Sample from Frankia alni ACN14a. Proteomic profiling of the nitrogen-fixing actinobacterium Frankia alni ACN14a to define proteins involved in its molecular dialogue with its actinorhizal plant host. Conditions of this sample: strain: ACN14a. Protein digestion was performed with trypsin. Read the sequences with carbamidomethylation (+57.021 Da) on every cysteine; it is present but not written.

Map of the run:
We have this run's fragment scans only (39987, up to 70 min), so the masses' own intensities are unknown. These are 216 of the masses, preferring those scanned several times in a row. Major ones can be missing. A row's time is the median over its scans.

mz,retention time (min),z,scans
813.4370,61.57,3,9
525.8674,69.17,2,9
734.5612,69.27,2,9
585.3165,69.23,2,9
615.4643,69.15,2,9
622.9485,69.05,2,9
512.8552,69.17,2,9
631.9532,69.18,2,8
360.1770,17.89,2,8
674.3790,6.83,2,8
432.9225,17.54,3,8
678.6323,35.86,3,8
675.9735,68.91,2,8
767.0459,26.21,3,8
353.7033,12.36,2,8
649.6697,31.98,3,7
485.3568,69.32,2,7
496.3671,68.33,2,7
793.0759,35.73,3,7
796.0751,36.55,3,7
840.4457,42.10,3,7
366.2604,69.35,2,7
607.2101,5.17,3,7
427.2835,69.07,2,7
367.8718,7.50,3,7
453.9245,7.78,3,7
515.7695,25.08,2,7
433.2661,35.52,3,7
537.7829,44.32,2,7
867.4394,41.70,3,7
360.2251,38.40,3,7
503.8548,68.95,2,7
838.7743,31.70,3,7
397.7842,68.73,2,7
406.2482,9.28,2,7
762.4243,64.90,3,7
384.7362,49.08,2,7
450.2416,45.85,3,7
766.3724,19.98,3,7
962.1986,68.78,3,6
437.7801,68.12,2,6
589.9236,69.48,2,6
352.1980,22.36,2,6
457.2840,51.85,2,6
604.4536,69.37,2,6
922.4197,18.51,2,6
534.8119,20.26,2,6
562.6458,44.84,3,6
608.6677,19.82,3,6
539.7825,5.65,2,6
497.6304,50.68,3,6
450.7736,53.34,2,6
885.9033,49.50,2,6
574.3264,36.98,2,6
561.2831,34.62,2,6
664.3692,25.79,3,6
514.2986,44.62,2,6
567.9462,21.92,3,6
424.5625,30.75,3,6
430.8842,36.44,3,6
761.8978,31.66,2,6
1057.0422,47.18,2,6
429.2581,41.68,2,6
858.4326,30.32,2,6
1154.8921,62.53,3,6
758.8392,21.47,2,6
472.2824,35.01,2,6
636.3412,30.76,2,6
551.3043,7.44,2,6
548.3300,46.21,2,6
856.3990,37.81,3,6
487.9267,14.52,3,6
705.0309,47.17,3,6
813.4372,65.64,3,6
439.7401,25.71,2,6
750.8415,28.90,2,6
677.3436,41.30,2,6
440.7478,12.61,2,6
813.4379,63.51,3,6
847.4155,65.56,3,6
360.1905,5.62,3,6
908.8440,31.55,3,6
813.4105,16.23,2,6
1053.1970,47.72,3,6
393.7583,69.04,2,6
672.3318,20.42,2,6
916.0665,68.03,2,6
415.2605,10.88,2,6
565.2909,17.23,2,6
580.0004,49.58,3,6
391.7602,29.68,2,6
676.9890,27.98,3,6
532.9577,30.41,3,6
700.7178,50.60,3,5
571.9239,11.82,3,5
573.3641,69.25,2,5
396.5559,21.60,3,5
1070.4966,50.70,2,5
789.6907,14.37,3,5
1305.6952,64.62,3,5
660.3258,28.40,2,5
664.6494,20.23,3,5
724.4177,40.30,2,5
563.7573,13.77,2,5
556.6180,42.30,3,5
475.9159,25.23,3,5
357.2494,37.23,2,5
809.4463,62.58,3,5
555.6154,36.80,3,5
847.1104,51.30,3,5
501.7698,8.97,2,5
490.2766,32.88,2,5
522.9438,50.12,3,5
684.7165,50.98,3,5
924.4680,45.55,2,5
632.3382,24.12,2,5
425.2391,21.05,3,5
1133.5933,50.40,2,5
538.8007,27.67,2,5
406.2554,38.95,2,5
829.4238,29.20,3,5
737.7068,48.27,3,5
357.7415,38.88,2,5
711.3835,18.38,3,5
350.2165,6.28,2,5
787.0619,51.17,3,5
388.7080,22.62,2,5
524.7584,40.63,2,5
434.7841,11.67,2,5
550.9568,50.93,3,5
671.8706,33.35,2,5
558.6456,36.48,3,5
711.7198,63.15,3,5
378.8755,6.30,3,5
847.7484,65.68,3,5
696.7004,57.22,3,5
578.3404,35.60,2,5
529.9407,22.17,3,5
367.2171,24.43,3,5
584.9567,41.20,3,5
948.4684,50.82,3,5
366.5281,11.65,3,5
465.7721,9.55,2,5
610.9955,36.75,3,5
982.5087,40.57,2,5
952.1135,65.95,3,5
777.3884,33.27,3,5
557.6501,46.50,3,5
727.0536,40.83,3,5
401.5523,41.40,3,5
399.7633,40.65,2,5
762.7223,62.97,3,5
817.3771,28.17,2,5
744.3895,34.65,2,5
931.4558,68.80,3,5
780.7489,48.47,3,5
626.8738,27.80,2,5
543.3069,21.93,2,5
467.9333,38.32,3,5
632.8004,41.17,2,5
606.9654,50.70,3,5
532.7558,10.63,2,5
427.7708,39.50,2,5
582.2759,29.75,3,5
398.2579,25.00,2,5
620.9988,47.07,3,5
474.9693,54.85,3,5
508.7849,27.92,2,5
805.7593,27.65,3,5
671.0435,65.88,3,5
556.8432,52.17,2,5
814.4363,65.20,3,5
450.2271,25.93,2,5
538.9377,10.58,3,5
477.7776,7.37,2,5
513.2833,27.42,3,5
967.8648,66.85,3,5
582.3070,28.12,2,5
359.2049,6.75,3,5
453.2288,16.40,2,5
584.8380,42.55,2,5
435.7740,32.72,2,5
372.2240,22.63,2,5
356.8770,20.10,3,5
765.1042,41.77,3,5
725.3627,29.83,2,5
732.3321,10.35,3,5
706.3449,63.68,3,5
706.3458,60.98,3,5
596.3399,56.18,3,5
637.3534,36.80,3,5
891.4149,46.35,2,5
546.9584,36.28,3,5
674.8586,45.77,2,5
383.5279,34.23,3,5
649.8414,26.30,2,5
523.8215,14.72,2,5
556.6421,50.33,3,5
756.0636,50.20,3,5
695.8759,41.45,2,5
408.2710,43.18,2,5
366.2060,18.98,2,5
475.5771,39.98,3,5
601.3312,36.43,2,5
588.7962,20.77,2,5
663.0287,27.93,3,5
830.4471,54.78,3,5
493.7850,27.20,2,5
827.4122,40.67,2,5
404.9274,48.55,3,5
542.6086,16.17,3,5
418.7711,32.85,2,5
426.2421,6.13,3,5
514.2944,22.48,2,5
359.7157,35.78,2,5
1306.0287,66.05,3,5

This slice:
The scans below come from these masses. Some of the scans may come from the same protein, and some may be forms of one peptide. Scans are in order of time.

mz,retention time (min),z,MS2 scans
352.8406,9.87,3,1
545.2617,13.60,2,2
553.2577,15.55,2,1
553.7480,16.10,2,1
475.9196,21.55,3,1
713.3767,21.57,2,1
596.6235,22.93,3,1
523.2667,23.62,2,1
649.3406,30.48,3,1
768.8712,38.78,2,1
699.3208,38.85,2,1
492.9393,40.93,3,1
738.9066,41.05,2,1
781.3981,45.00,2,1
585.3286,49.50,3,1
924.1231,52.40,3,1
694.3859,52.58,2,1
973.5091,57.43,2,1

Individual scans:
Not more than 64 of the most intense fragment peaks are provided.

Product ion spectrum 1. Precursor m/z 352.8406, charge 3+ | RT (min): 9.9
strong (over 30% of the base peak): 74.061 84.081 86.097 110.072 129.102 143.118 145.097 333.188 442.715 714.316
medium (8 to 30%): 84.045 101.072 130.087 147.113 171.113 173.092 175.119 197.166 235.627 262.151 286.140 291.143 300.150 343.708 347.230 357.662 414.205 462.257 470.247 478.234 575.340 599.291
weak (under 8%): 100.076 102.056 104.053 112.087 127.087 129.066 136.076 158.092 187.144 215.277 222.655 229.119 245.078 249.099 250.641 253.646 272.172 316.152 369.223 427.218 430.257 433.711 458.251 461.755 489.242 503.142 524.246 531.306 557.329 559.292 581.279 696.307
Peaks accounted for: 175.119: y1; 262.151: y2; 333.188: y3; 470.247: y4; 235.627: y4^2; 599.291: y5; 300.150: y5^2; 714.316: y6; 357.662: y6^2; 414.205: y7^2; 442.715: y8^2; 478.234: y9^2; 173.092: b2; 158.092: y1-NH3; 581.279: y5-H2O; 291.143: y5-H2O^2; 696.307: y6-H2O; 433.711: y8-H2O^2; 74.061: a1; 145.097: a2; 101.072: int AG-CO; 129.066: int AG; 143.118: int GL-CO; 171.113: int GL; 229.119: int LD; 245.078: int DE; 286.140: int GLD; 84.045: imm. E-H2O; 86.097: imm. L/I; 102.056: imm. E; 110.072: imm. H; 112.087: imm. R-NH3
First choice: TAGLDEHASR
Match confidence: 0.99

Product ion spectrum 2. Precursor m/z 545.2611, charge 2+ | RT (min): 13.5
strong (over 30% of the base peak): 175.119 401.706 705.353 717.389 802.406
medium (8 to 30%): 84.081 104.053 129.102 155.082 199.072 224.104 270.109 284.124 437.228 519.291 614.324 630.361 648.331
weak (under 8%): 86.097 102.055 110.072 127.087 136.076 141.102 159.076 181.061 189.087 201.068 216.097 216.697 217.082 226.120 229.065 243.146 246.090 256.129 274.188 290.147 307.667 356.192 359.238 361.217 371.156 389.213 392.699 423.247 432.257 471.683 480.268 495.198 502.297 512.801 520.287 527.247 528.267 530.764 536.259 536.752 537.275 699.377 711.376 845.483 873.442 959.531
Peaks accounted for: 175.119: y1; 274.188: y2; 361.217: y3; 432.257: y4; 519.291: y5; 648.331: y6; 705.353: y7; 802.406: y8; 401.706: y8^2; 873.442: y9; 437.228: y9^2; 217.082: b2; 392.699: y8-H2O^2; 199.072: b2-H2O; 270.109: b3-H2O; 102.055: a1; 189.087: a2; 536.259: precursor-H2O^2; 536.752: precursor-NH3^2; 127.087: int PG-CO; 155.082: int PG; 159.076: int SA; 226.120: int APG; 256.129: int SAP; 284.124: int PGE; 371.156: int PGES
First choice: ESAPGESASVR
Match confidence: 0.99
Likely interfering peptide: MNKSQLVDR (2+, m/z 545.79): 246.090: b2; 290.147: y2; 389.213: y3; 502.297: y4; 630.361: y5; 717.389: y6; 845.483: y7; 959.531: y8

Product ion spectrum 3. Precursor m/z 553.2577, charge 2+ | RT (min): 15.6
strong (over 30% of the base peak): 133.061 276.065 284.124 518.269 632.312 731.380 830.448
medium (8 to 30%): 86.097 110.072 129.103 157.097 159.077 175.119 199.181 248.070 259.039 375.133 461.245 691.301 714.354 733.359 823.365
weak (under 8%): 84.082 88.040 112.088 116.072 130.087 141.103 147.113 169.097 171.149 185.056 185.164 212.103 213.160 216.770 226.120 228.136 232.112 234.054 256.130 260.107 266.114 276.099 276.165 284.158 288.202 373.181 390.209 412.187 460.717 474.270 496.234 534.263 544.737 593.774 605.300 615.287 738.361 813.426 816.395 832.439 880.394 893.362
Peaks accounted for: 175.119: y1; 276.165: y2; 390.209: y3; 461.245: y4; 518.269: y5; 632.312: y6; 731.380: y7; 830.448: y8; 276.065: b2; 375.133: b3; 373.181: y3-NH3; 615.287: y6-NH3; 714.354: y7-NH3; 813.426: y8-NH3; 88.040: a1; 248.070: a2; 232.112: int CV-CO; 260.107: int CV; 112.088: imm. R-NH3
First choice: DCVVNGANTR
Match confidence: 0.99

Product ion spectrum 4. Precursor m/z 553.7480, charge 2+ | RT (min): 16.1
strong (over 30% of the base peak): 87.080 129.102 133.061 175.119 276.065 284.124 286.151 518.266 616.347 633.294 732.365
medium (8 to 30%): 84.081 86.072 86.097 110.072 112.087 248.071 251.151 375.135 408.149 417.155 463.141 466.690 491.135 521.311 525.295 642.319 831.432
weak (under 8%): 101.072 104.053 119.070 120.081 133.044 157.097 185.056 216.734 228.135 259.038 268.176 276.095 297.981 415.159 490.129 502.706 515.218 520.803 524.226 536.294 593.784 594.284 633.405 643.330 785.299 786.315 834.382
Against scan 3, this peptide measures about 0.98 Da heavier. The peaks in common include scan 3's b2, b3, y1 and y5. Shifted by that mass: that scan's y6 to 633.294, y7 to 732.365, y8 to 831.432.
Peaks accounted for: 175.119: y1; 518.266: y5; 633.294: y6; 732.365: y7; 831.432: y8; 276.065: b2; 375.135: b3; 248.071: a2; 112.087: imm. R-NH3; 133.044: imm. C(cam)
First choice: DCVVN[Deamidated]GANTR
Match confidence: 0.99

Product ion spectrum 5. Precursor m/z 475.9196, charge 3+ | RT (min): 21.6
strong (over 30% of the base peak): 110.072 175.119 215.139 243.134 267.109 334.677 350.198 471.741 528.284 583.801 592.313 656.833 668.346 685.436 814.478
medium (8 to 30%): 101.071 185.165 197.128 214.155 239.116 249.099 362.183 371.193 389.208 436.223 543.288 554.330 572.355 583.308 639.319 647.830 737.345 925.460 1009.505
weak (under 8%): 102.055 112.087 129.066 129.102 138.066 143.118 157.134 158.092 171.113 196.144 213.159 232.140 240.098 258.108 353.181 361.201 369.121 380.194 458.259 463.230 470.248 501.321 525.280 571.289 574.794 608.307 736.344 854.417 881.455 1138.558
Peaks accounted for: 175.119: y1; 543.288: y5; 350.198: y6^2; 436.223: y8^2; 471.741: y9^2; 528.284: y10^2; 592.313: y11^2; 656.833: y12^2; 243.134: b2; 371.193: b3; 158.092: y1-NH3; 525.280: y5-H2O; 854.417: y8-NH3; 463.230: y9-NH3^2; 583.308: y11-H2O^2; 583.801: y11-NH3^2; 647.830: y12-H2O^2; 353.181: b3-H2O; 215.139: a2; 470.248: precursor-NH3^3; 129.066: int AG; 240.098: int EQ-H2O; 258.108: int EQ; 101.071: imm. Q; 102.055: imm. E; 112.087: imm. R-NH3
First choice: IEQIAGDRPGVDR
Match confidence: 0.99

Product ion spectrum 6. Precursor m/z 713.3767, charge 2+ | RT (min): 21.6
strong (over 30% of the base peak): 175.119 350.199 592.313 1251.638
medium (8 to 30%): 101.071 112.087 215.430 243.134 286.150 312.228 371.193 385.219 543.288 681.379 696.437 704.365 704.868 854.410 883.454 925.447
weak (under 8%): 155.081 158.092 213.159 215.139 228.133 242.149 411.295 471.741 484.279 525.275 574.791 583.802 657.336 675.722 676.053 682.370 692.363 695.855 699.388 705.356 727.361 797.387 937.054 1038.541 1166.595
The same neutral mass as scan 5, in a different charge state and at about the same time. Recurring here: scan 5's b2, b3, y1, y5, y6^2, y9^2 and y11^2.
Peaks accounted for: 175.119: y1; 543.288: y5; 699.388: y6; 350.199: y6^2; 471.741: y9^2; 592.313: y11^2; 243.134: b2; 371.193: b3; 484.279: b4; 727.361: b7; 1251.638: b12; 158.092: y1-NH3; 525.275: y5-H2O; 681.379: y6-H2O; 682.370: y6-NH3; 797.387: y7-NH3; 854.410: y8-NH3; 925.447: y9-NH3; 1038.541: y10-NH3; 1166.595: y11-NH3; 583.802: y11-NH3^2; 215.139: a2; 704.365: precursor-H2O^2; 704.868: precursor-NH3^2; 155.081: int PG; 242.149: int QI; 101.071: imm. Q; 112.087: imm. R-NH3
First choice: IEQIAGDRPGVDR
Match confidence: 0.99

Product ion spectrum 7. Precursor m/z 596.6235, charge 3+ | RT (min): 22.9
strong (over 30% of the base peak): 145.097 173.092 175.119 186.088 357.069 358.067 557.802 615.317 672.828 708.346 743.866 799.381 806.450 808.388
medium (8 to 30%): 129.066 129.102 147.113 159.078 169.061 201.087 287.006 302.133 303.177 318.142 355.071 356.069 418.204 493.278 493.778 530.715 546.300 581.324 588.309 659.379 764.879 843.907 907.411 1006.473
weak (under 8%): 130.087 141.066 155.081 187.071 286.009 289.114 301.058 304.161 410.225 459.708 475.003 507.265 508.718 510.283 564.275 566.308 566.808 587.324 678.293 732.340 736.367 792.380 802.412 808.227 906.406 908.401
Peaks accounted for: 175.119: y1; 304.161: y2; 493.278: y9^2; 557.802: y10^2; 615.317: y11^2; 672.828: y12^2; 708.346: y13^2; 743.866: y14^2; 808.388: y15^2; 843.907: y16^2; 173.092: b2; 302.133: b3; 799.381: y15-H2O^2; 155.081: b2-H2O; 145.097: a2; 159.078: int AD-CO; 187.071: int AD; 201.087: int AE; 493.778: y9^2 iso1
First choice: TAEAADDEAARQAALER
Match confidence: 0.99

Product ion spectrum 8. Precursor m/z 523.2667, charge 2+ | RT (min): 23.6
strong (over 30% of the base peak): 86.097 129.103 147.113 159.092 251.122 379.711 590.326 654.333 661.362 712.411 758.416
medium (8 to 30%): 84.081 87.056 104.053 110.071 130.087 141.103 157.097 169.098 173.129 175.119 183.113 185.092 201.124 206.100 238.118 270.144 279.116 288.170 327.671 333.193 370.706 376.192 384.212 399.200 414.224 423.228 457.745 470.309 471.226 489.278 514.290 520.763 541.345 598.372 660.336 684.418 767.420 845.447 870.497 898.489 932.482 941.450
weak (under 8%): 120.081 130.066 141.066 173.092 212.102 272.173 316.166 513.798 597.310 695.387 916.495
Peaks accounted for: 175.119: y1; 272.173: y2; 597.310: y5; 654.333: y6; 327.671: y6^2; 767.420: y7; 384.212: y7^2; 457.745: y8^2; 279.116: b2; 251.122: a2; 86.097: imm. L/I; 104.053: imm. M; 110.071: imm. H; 120.081: imm. F
First choice: MFLGSHTPR
Match confidence: 0.99
Likely interfering peptide: LSSPATLNSR (2+, m/z 523.29): 201.124: b2; 376.192: y3; 489.278: y4; 590.326: y5; 661.362: y6; 758.416: y7; 845.447: y8; 932.482: y9

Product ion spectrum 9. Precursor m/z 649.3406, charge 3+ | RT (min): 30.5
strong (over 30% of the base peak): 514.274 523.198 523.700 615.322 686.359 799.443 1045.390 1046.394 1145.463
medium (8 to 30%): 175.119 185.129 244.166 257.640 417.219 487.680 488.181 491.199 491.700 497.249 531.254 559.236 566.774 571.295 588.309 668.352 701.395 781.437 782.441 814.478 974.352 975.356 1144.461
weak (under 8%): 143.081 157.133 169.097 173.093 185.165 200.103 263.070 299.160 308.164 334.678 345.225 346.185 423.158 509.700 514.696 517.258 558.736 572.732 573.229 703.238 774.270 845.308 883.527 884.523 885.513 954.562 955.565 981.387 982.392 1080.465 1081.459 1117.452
Peaks accounted for: 175.119: y1; 345.225: y3; 588.309: y6; 701.395: y7; 814.478: y8; 885.513: y9; 185.129: b2; 531.254: b10^2; 566.774: b11^2; 157.133: a2
First choice: ALTHEVEGSHALIGADVAR
Match confidence: 0.90
Likely interfering peptide: M[Oxidation]DDSTHAAEAVIATPAGNR (3+, m/z 648.30): 263.070: b2; 346.185: y3; 417.219: y4; 514.274: y5; 615.322: y6; 686.359: y7; 703.238: b6; 774.270: b7; 799.443: y8; 845.308: b8; 974.352: b9; 1045.390: b10; 1144.461: b11

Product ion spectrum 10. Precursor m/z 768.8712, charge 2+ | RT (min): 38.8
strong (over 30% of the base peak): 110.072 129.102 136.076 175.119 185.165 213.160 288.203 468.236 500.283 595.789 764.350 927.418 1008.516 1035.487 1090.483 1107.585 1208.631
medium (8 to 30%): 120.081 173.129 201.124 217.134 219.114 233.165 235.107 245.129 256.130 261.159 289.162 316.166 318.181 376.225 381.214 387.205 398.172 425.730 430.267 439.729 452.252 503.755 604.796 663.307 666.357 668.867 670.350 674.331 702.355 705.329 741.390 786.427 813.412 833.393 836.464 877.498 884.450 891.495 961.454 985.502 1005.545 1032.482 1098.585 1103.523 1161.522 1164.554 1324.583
Peaks accounted for: 175.119: y1; 289.162: y2; 663.307: y6; 764.350: y7; 927.418: y8; 1090.483: y9; 1161.522: y10; 1324.583: y11; 213.160: b2; 376.225: b3; 185.165: a2; 398.172: int YAY; 136.076: imm. Y
First choice: LVYAYYTSATDNR
Match confidence: 0.99
Likely interfering peptide: SLKTVGDAVSYIQR (2+, m/z 768.92): 201.124: b2; 430.267: b4; 666.357: y5; 836.464: y7; 1008.516: y9; 1107.585: y10; 1208.631: y11

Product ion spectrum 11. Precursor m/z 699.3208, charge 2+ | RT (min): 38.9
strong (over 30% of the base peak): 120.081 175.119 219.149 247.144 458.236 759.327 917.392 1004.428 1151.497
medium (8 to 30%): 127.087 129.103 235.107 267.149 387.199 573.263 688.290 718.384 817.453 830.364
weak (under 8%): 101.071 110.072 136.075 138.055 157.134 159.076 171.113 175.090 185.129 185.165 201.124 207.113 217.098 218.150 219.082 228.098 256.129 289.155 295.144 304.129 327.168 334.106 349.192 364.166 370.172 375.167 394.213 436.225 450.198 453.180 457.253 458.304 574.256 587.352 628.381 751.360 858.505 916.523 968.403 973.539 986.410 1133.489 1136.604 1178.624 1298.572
Peaks accounted for: 175.119: y1; 387.199: y3; 458.236: y4; 573.263: y5; 688.290: y6; 759.327: y7; 830.364: y8; 917.392: y9; 1004.428: y10; 1151.497: y11; 1298.572: y12; 247.144: b2; 394.213: b3; 370.172: y3-NH3; 450.198: y9-H2O^2; 986.410: y10-H2O; 1133.489: y11-H2O; 219.149: a2; 159.076: int SA; 207.113: int FS-CO; 217.098: int FS-H2O; 235.107: int FS; 267.149: int FF-CO; 295.144: int FF; 120.081: imm. F
First choice: VFFSSAADDAPDR
Match confidence: 0.99
Likely interfering peptide: AM[Oxidation]DFVVGSAQISR (2+, m/z 698.85): 219.082: b2; 334.106: b3; 718.384: y7; 817.453: y8; 916.523: y9; 1178.624: y11

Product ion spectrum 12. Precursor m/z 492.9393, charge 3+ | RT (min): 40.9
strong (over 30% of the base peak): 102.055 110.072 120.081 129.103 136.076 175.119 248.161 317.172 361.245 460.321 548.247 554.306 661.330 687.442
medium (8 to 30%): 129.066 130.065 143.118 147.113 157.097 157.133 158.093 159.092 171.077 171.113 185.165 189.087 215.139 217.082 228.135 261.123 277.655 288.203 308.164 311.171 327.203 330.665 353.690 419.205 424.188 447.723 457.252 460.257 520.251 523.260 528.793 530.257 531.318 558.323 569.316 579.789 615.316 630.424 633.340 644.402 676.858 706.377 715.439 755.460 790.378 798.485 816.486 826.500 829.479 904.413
Peaks accounted for: 147.113: y1; 248.161: y2; 361.245: y3; 460.321: y4; 630.424: y6; 687.442: y7; 816.486: y8; 419.205: b3; 548.247: b4; 661.330: b5; 790.378: b6; 904.413: b8; 129.103: y1-H2O; 520.251: a4; 633.340: a5; 228.135: int GGL; 327.203: int GGLV; 102.055: imm. E; 120.081: imm. F
First choice: FRDELEGGLVITK
Match confidence: 0.99

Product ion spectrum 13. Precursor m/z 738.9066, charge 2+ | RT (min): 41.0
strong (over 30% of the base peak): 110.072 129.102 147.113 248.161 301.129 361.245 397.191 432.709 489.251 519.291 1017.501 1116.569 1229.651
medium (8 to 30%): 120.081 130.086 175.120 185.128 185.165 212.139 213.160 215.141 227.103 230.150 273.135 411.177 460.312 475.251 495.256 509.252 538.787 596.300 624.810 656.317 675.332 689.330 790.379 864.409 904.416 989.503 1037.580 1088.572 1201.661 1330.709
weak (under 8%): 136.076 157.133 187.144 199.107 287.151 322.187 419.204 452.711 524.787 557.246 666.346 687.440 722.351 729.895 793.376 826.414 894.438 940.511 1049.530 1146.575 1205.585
Same neutral mass as scan 12, at another charge and at about the same time. Shared peaks include that scan's b3, b6, b8, y1, y2, y3, y4 and y7.
Peaks accounted for: 147.113: y1; 248.161: y2; 361.245: y3; 460.312: y4; 687.440: y7; 419.204: b3; 790.379: b6; 904.416: b8; 452.711: b8^2; 1017.501: b9; 509.252: b9^2; 1116.569: b10; 1229.651: b11; 1330.709: b12; 129.102: y1-H2O; 130.086: y1-NH3; 230.150: y2-H2O; 287.151: b2-NH3; 989.503: a9; 1088.572: a10; 1201.661: a11; 729.895: precursor-H2O^2; 120.081: imm. F
First choice: FRDELEGGLVITK
Match confidence: 0.99

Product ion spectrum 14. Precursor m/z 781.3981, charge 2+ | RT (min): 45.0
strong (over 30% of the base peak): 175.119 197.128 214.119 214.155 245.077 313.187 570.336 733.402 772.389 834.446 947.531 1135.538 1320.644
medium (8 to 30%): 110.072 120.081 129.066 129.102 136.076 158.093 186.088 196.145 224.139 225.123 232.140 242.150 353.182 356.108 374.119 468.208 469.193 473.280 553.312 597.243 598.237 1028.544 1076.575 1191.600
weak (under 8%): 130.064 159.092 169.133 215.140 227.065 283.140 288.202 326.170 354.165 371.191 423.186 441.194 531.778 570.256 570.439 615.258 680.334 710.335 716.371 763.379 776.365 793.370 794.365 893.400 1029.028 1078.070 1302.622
Peaks accounted for: 175.119: y1; 288.202: y2; 473.280: y4; 570.336: y5; 733.402: y6; 834.446: y7; 947.531: y8; 1076.575: y9; 1191.600: y10; 1320.644: y11; 242.150: b2; 371.191: b3; 615.258: b5; 158.093: y1-NH3; 553.312: y5-NH3; 716.371: y6-NH3; 1302.622: y11-H2O; 224.139: b2-H2O; 225.123: b2-NH3; 353.182: b3-H2O; 354.165: b3-NH3; 468.208: b4-H2O; 469.193: b4-NH3; 598.237: b5-NH3; 710.335: b6-H2O; 214.155: a2; 772.389: precursor-H2O^2; 186.088: int GQ; 197.128: int LT-H2O; 215.140: int LT; 227.065: int ED-H2O; 245.077: int ED; 283.140: int PGQ; 356.108: int EDE-H2O; 374.119: int EDE; 136.076: imm. Y
First choice: QIEDELTYPGQIR
Match confidence: 0.99

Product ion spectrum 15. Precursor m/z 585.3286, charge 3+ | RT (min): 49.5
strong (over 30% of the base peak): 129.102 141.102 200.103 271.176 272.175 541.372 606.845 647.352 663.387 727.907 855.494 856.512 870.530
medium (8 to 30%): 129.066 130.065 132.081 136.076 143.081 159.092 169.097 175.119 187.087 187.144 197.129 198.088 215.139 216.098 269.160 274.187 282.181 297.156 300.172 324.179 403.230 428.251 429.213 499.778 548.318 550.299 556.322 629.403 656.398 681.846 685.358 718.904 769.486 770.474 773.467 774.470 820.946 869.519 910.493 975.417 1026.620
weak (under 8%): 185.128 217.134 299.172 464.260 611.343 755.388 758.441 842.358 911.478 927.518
Peaks accounted for: 175.119: y1; 272.175: y2; 927.518: y9; 464.260: y9^2; 499.778: y10^2; 556.322: y11^2; 606.845: y12^2; 663.387: y13^2; 727.907: y14^2; 820.946: y15^2; 300.172: b2; 429.213: b3; 910.493: y9-NH3; 718.904: y14-H2O^2; 198.088: int GAS-H2O; 216.098: int GAS; 159.092: imm. W
First choice: LWELTLAGASVQGRPR
Match confidence: 0.99
Likely interfering peptide: AAGVTLDPALLK (2+, m/z 584.85): 143.081: b2; 200.103: b3; 299.172: b4; 541.372: y5; 656.398: y6; 769.486: y7; 870.530: y8; 1026.620: y10

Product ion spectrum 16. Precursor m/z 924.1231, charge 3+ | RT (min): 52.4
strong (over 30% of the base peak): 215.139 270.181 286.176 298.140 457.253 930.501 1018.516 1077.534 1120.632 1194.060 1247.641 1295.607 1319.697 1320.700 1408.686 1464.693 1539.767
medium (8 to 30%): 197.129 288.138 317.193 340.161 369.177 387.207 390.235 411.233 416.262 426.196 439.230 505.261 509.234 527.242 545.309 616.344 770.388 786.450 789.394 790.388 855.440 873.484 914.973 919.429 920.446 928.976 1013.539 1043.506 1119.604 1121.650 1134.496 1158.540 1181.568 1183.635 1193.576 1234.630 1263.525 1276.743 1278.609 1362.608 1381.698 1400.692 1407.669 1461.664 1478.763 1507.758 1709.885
Peaks accounted for: 390.235: y4; 505.261: y5; 1119.604: y11; 1234.630: y12; 1381.698: y13; 1539.767: y15; 770.388: y15^2; 1709.885: y17; 855.440: y17^2; 928.976: y18^2; 1043.506: y20^2; 1278.609: y25^2; 215.139: b2; 286.176: b3; 197.129: b2-H2O
First choice: TIAVANDNDFGLGTFDTSGQLKDSGVK
Match confidence: 0.90

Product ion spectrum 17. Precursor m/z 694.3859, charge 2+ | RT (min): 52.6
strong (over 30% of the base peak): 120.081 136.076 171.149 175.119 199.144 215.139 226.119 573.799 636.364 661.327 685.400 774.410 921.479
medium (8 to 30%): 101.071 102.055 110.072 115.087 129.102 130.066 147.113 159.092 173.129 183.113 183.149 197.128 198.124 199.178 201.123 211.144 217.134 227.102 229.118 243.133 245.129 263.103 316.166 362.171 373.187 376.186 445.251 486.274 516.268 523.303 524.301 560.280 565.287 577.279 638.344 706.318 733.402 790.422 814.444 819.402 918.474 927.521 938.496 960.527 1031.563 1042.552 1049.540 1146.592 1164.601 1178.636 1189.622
Peaks accounted for: 175.119: y1; 685.400: y7; 814.444: y8; 927.521: y9; 1042.552: y10; 1189.622: y11; 199.144: b2; 938.496: b9-H2O; 171.149: a2; 362.171: int VFD; 376.186: int FDL; 102.055: imm. E; 120.081: imm. F
First choice: VVFDLEPVGGTVR
Match confidence: 0.99

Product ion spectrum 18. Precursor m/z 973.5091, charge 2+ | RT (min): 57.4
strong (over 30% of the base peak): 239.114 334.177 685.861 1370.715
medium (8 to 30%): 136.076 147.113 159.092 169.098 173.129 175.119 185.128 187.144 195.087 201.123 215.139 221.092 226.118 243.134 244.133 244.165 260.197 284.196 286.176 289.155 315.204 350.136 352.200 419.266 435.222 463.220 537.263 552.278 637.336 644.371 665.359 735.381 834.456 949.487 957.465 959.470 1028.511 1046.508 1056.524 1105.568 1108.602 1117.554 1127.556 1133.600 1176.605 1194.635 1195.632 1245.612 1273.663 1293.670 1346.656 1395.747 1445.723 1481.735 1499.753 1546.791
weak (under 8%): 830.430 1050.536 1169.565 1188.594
Peaks accounted for: 175.119: y1; 644.371: y6; 830.430: y8; 959.470: y9; 1046.508: y10; 1117.554: y11; 1188.594: y12; 1245.612: y13; 1346.656: y14; 1445.723: y15; 1546.791: y16; 215.139: b2; 286.176: b3; 1028.511: y10-H2O; 187.144: a2
First choice: TIAITVTGAASEADALEVGR with an M+1 precursor
Match confidence: 0.90

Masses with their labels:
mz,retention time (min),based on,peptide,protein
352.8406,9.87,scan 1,TAGLDEHASR,rny
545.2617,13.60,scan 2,ESAPGESASVR,rny
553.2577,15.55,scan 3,DCVVNGANTR,mraZ
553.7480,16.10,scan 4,DCVVN[Deamidated]GANTR,mraZ
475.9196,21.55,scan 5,IEQIAGDRPGVDR,rny
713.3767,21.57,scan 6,IEQIAGDRPGVDR,rny
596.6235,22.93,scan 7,TAEAADDEAARQAALER,rny
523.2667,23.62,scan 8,MFLGSHTPR,mraZ
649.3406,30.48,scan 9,ALTHEVEGSHALIGADVAR,rny
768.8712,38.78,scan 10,LVYAYYTSATDNR,Oxidoreductase (Q0RR04)
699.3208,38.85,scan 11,VFFSSAADDAPDR,mraZ
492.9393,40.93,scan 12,FRDELEGGLVITK,mraZ
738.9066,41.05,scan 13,FRDELEGGLVITK,mraZ
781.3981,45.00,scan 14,QIEDELTYPGQIR,rny
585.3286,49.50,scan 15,LWELTLAGASVQGRPR,Oxidoreductase (Q0RR04)
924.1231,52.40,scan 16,TIAVANDNDFGLGTFDTSGQLKDSGVK,Phytase-like domain-containing protein (Q0RQK0)
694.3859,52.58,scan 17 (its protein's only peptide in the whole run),VVFDLEPVGGTVR,Activator of Hsp90 ATPase homologue 1/2-like C-terminal domain-containing protein (Q0RIS7) (rests on one peptide)
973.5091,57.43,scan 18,TIAITVTGAASEADALEVGR with an M+1 precursor,argJ

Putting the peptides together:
- Scans 1, 2, 5, 6, 7, 9 and 14: 6 peptides of Ribonuclease Y (rny, Q0RDW7). These scans cover residues 184-194, 307-316, 335-351, 578-596, 653-665 and 699-711 of its 725 residues.
- Scans 3, 4, 8, 11, 12 and 13: 4 peptides of Transcriptional regulator MraZ (mraZ, Q0RNQ0). These scans cover residues 1-9, 22-34, 71-83 and 102-111 of its 143 residues.
- Scans 10 and 15: 2 peptides of Oxidoreductase (FRAAL1359, Q0RR04). These scans cover residues 70-82 and 256-271 of its 316 residues.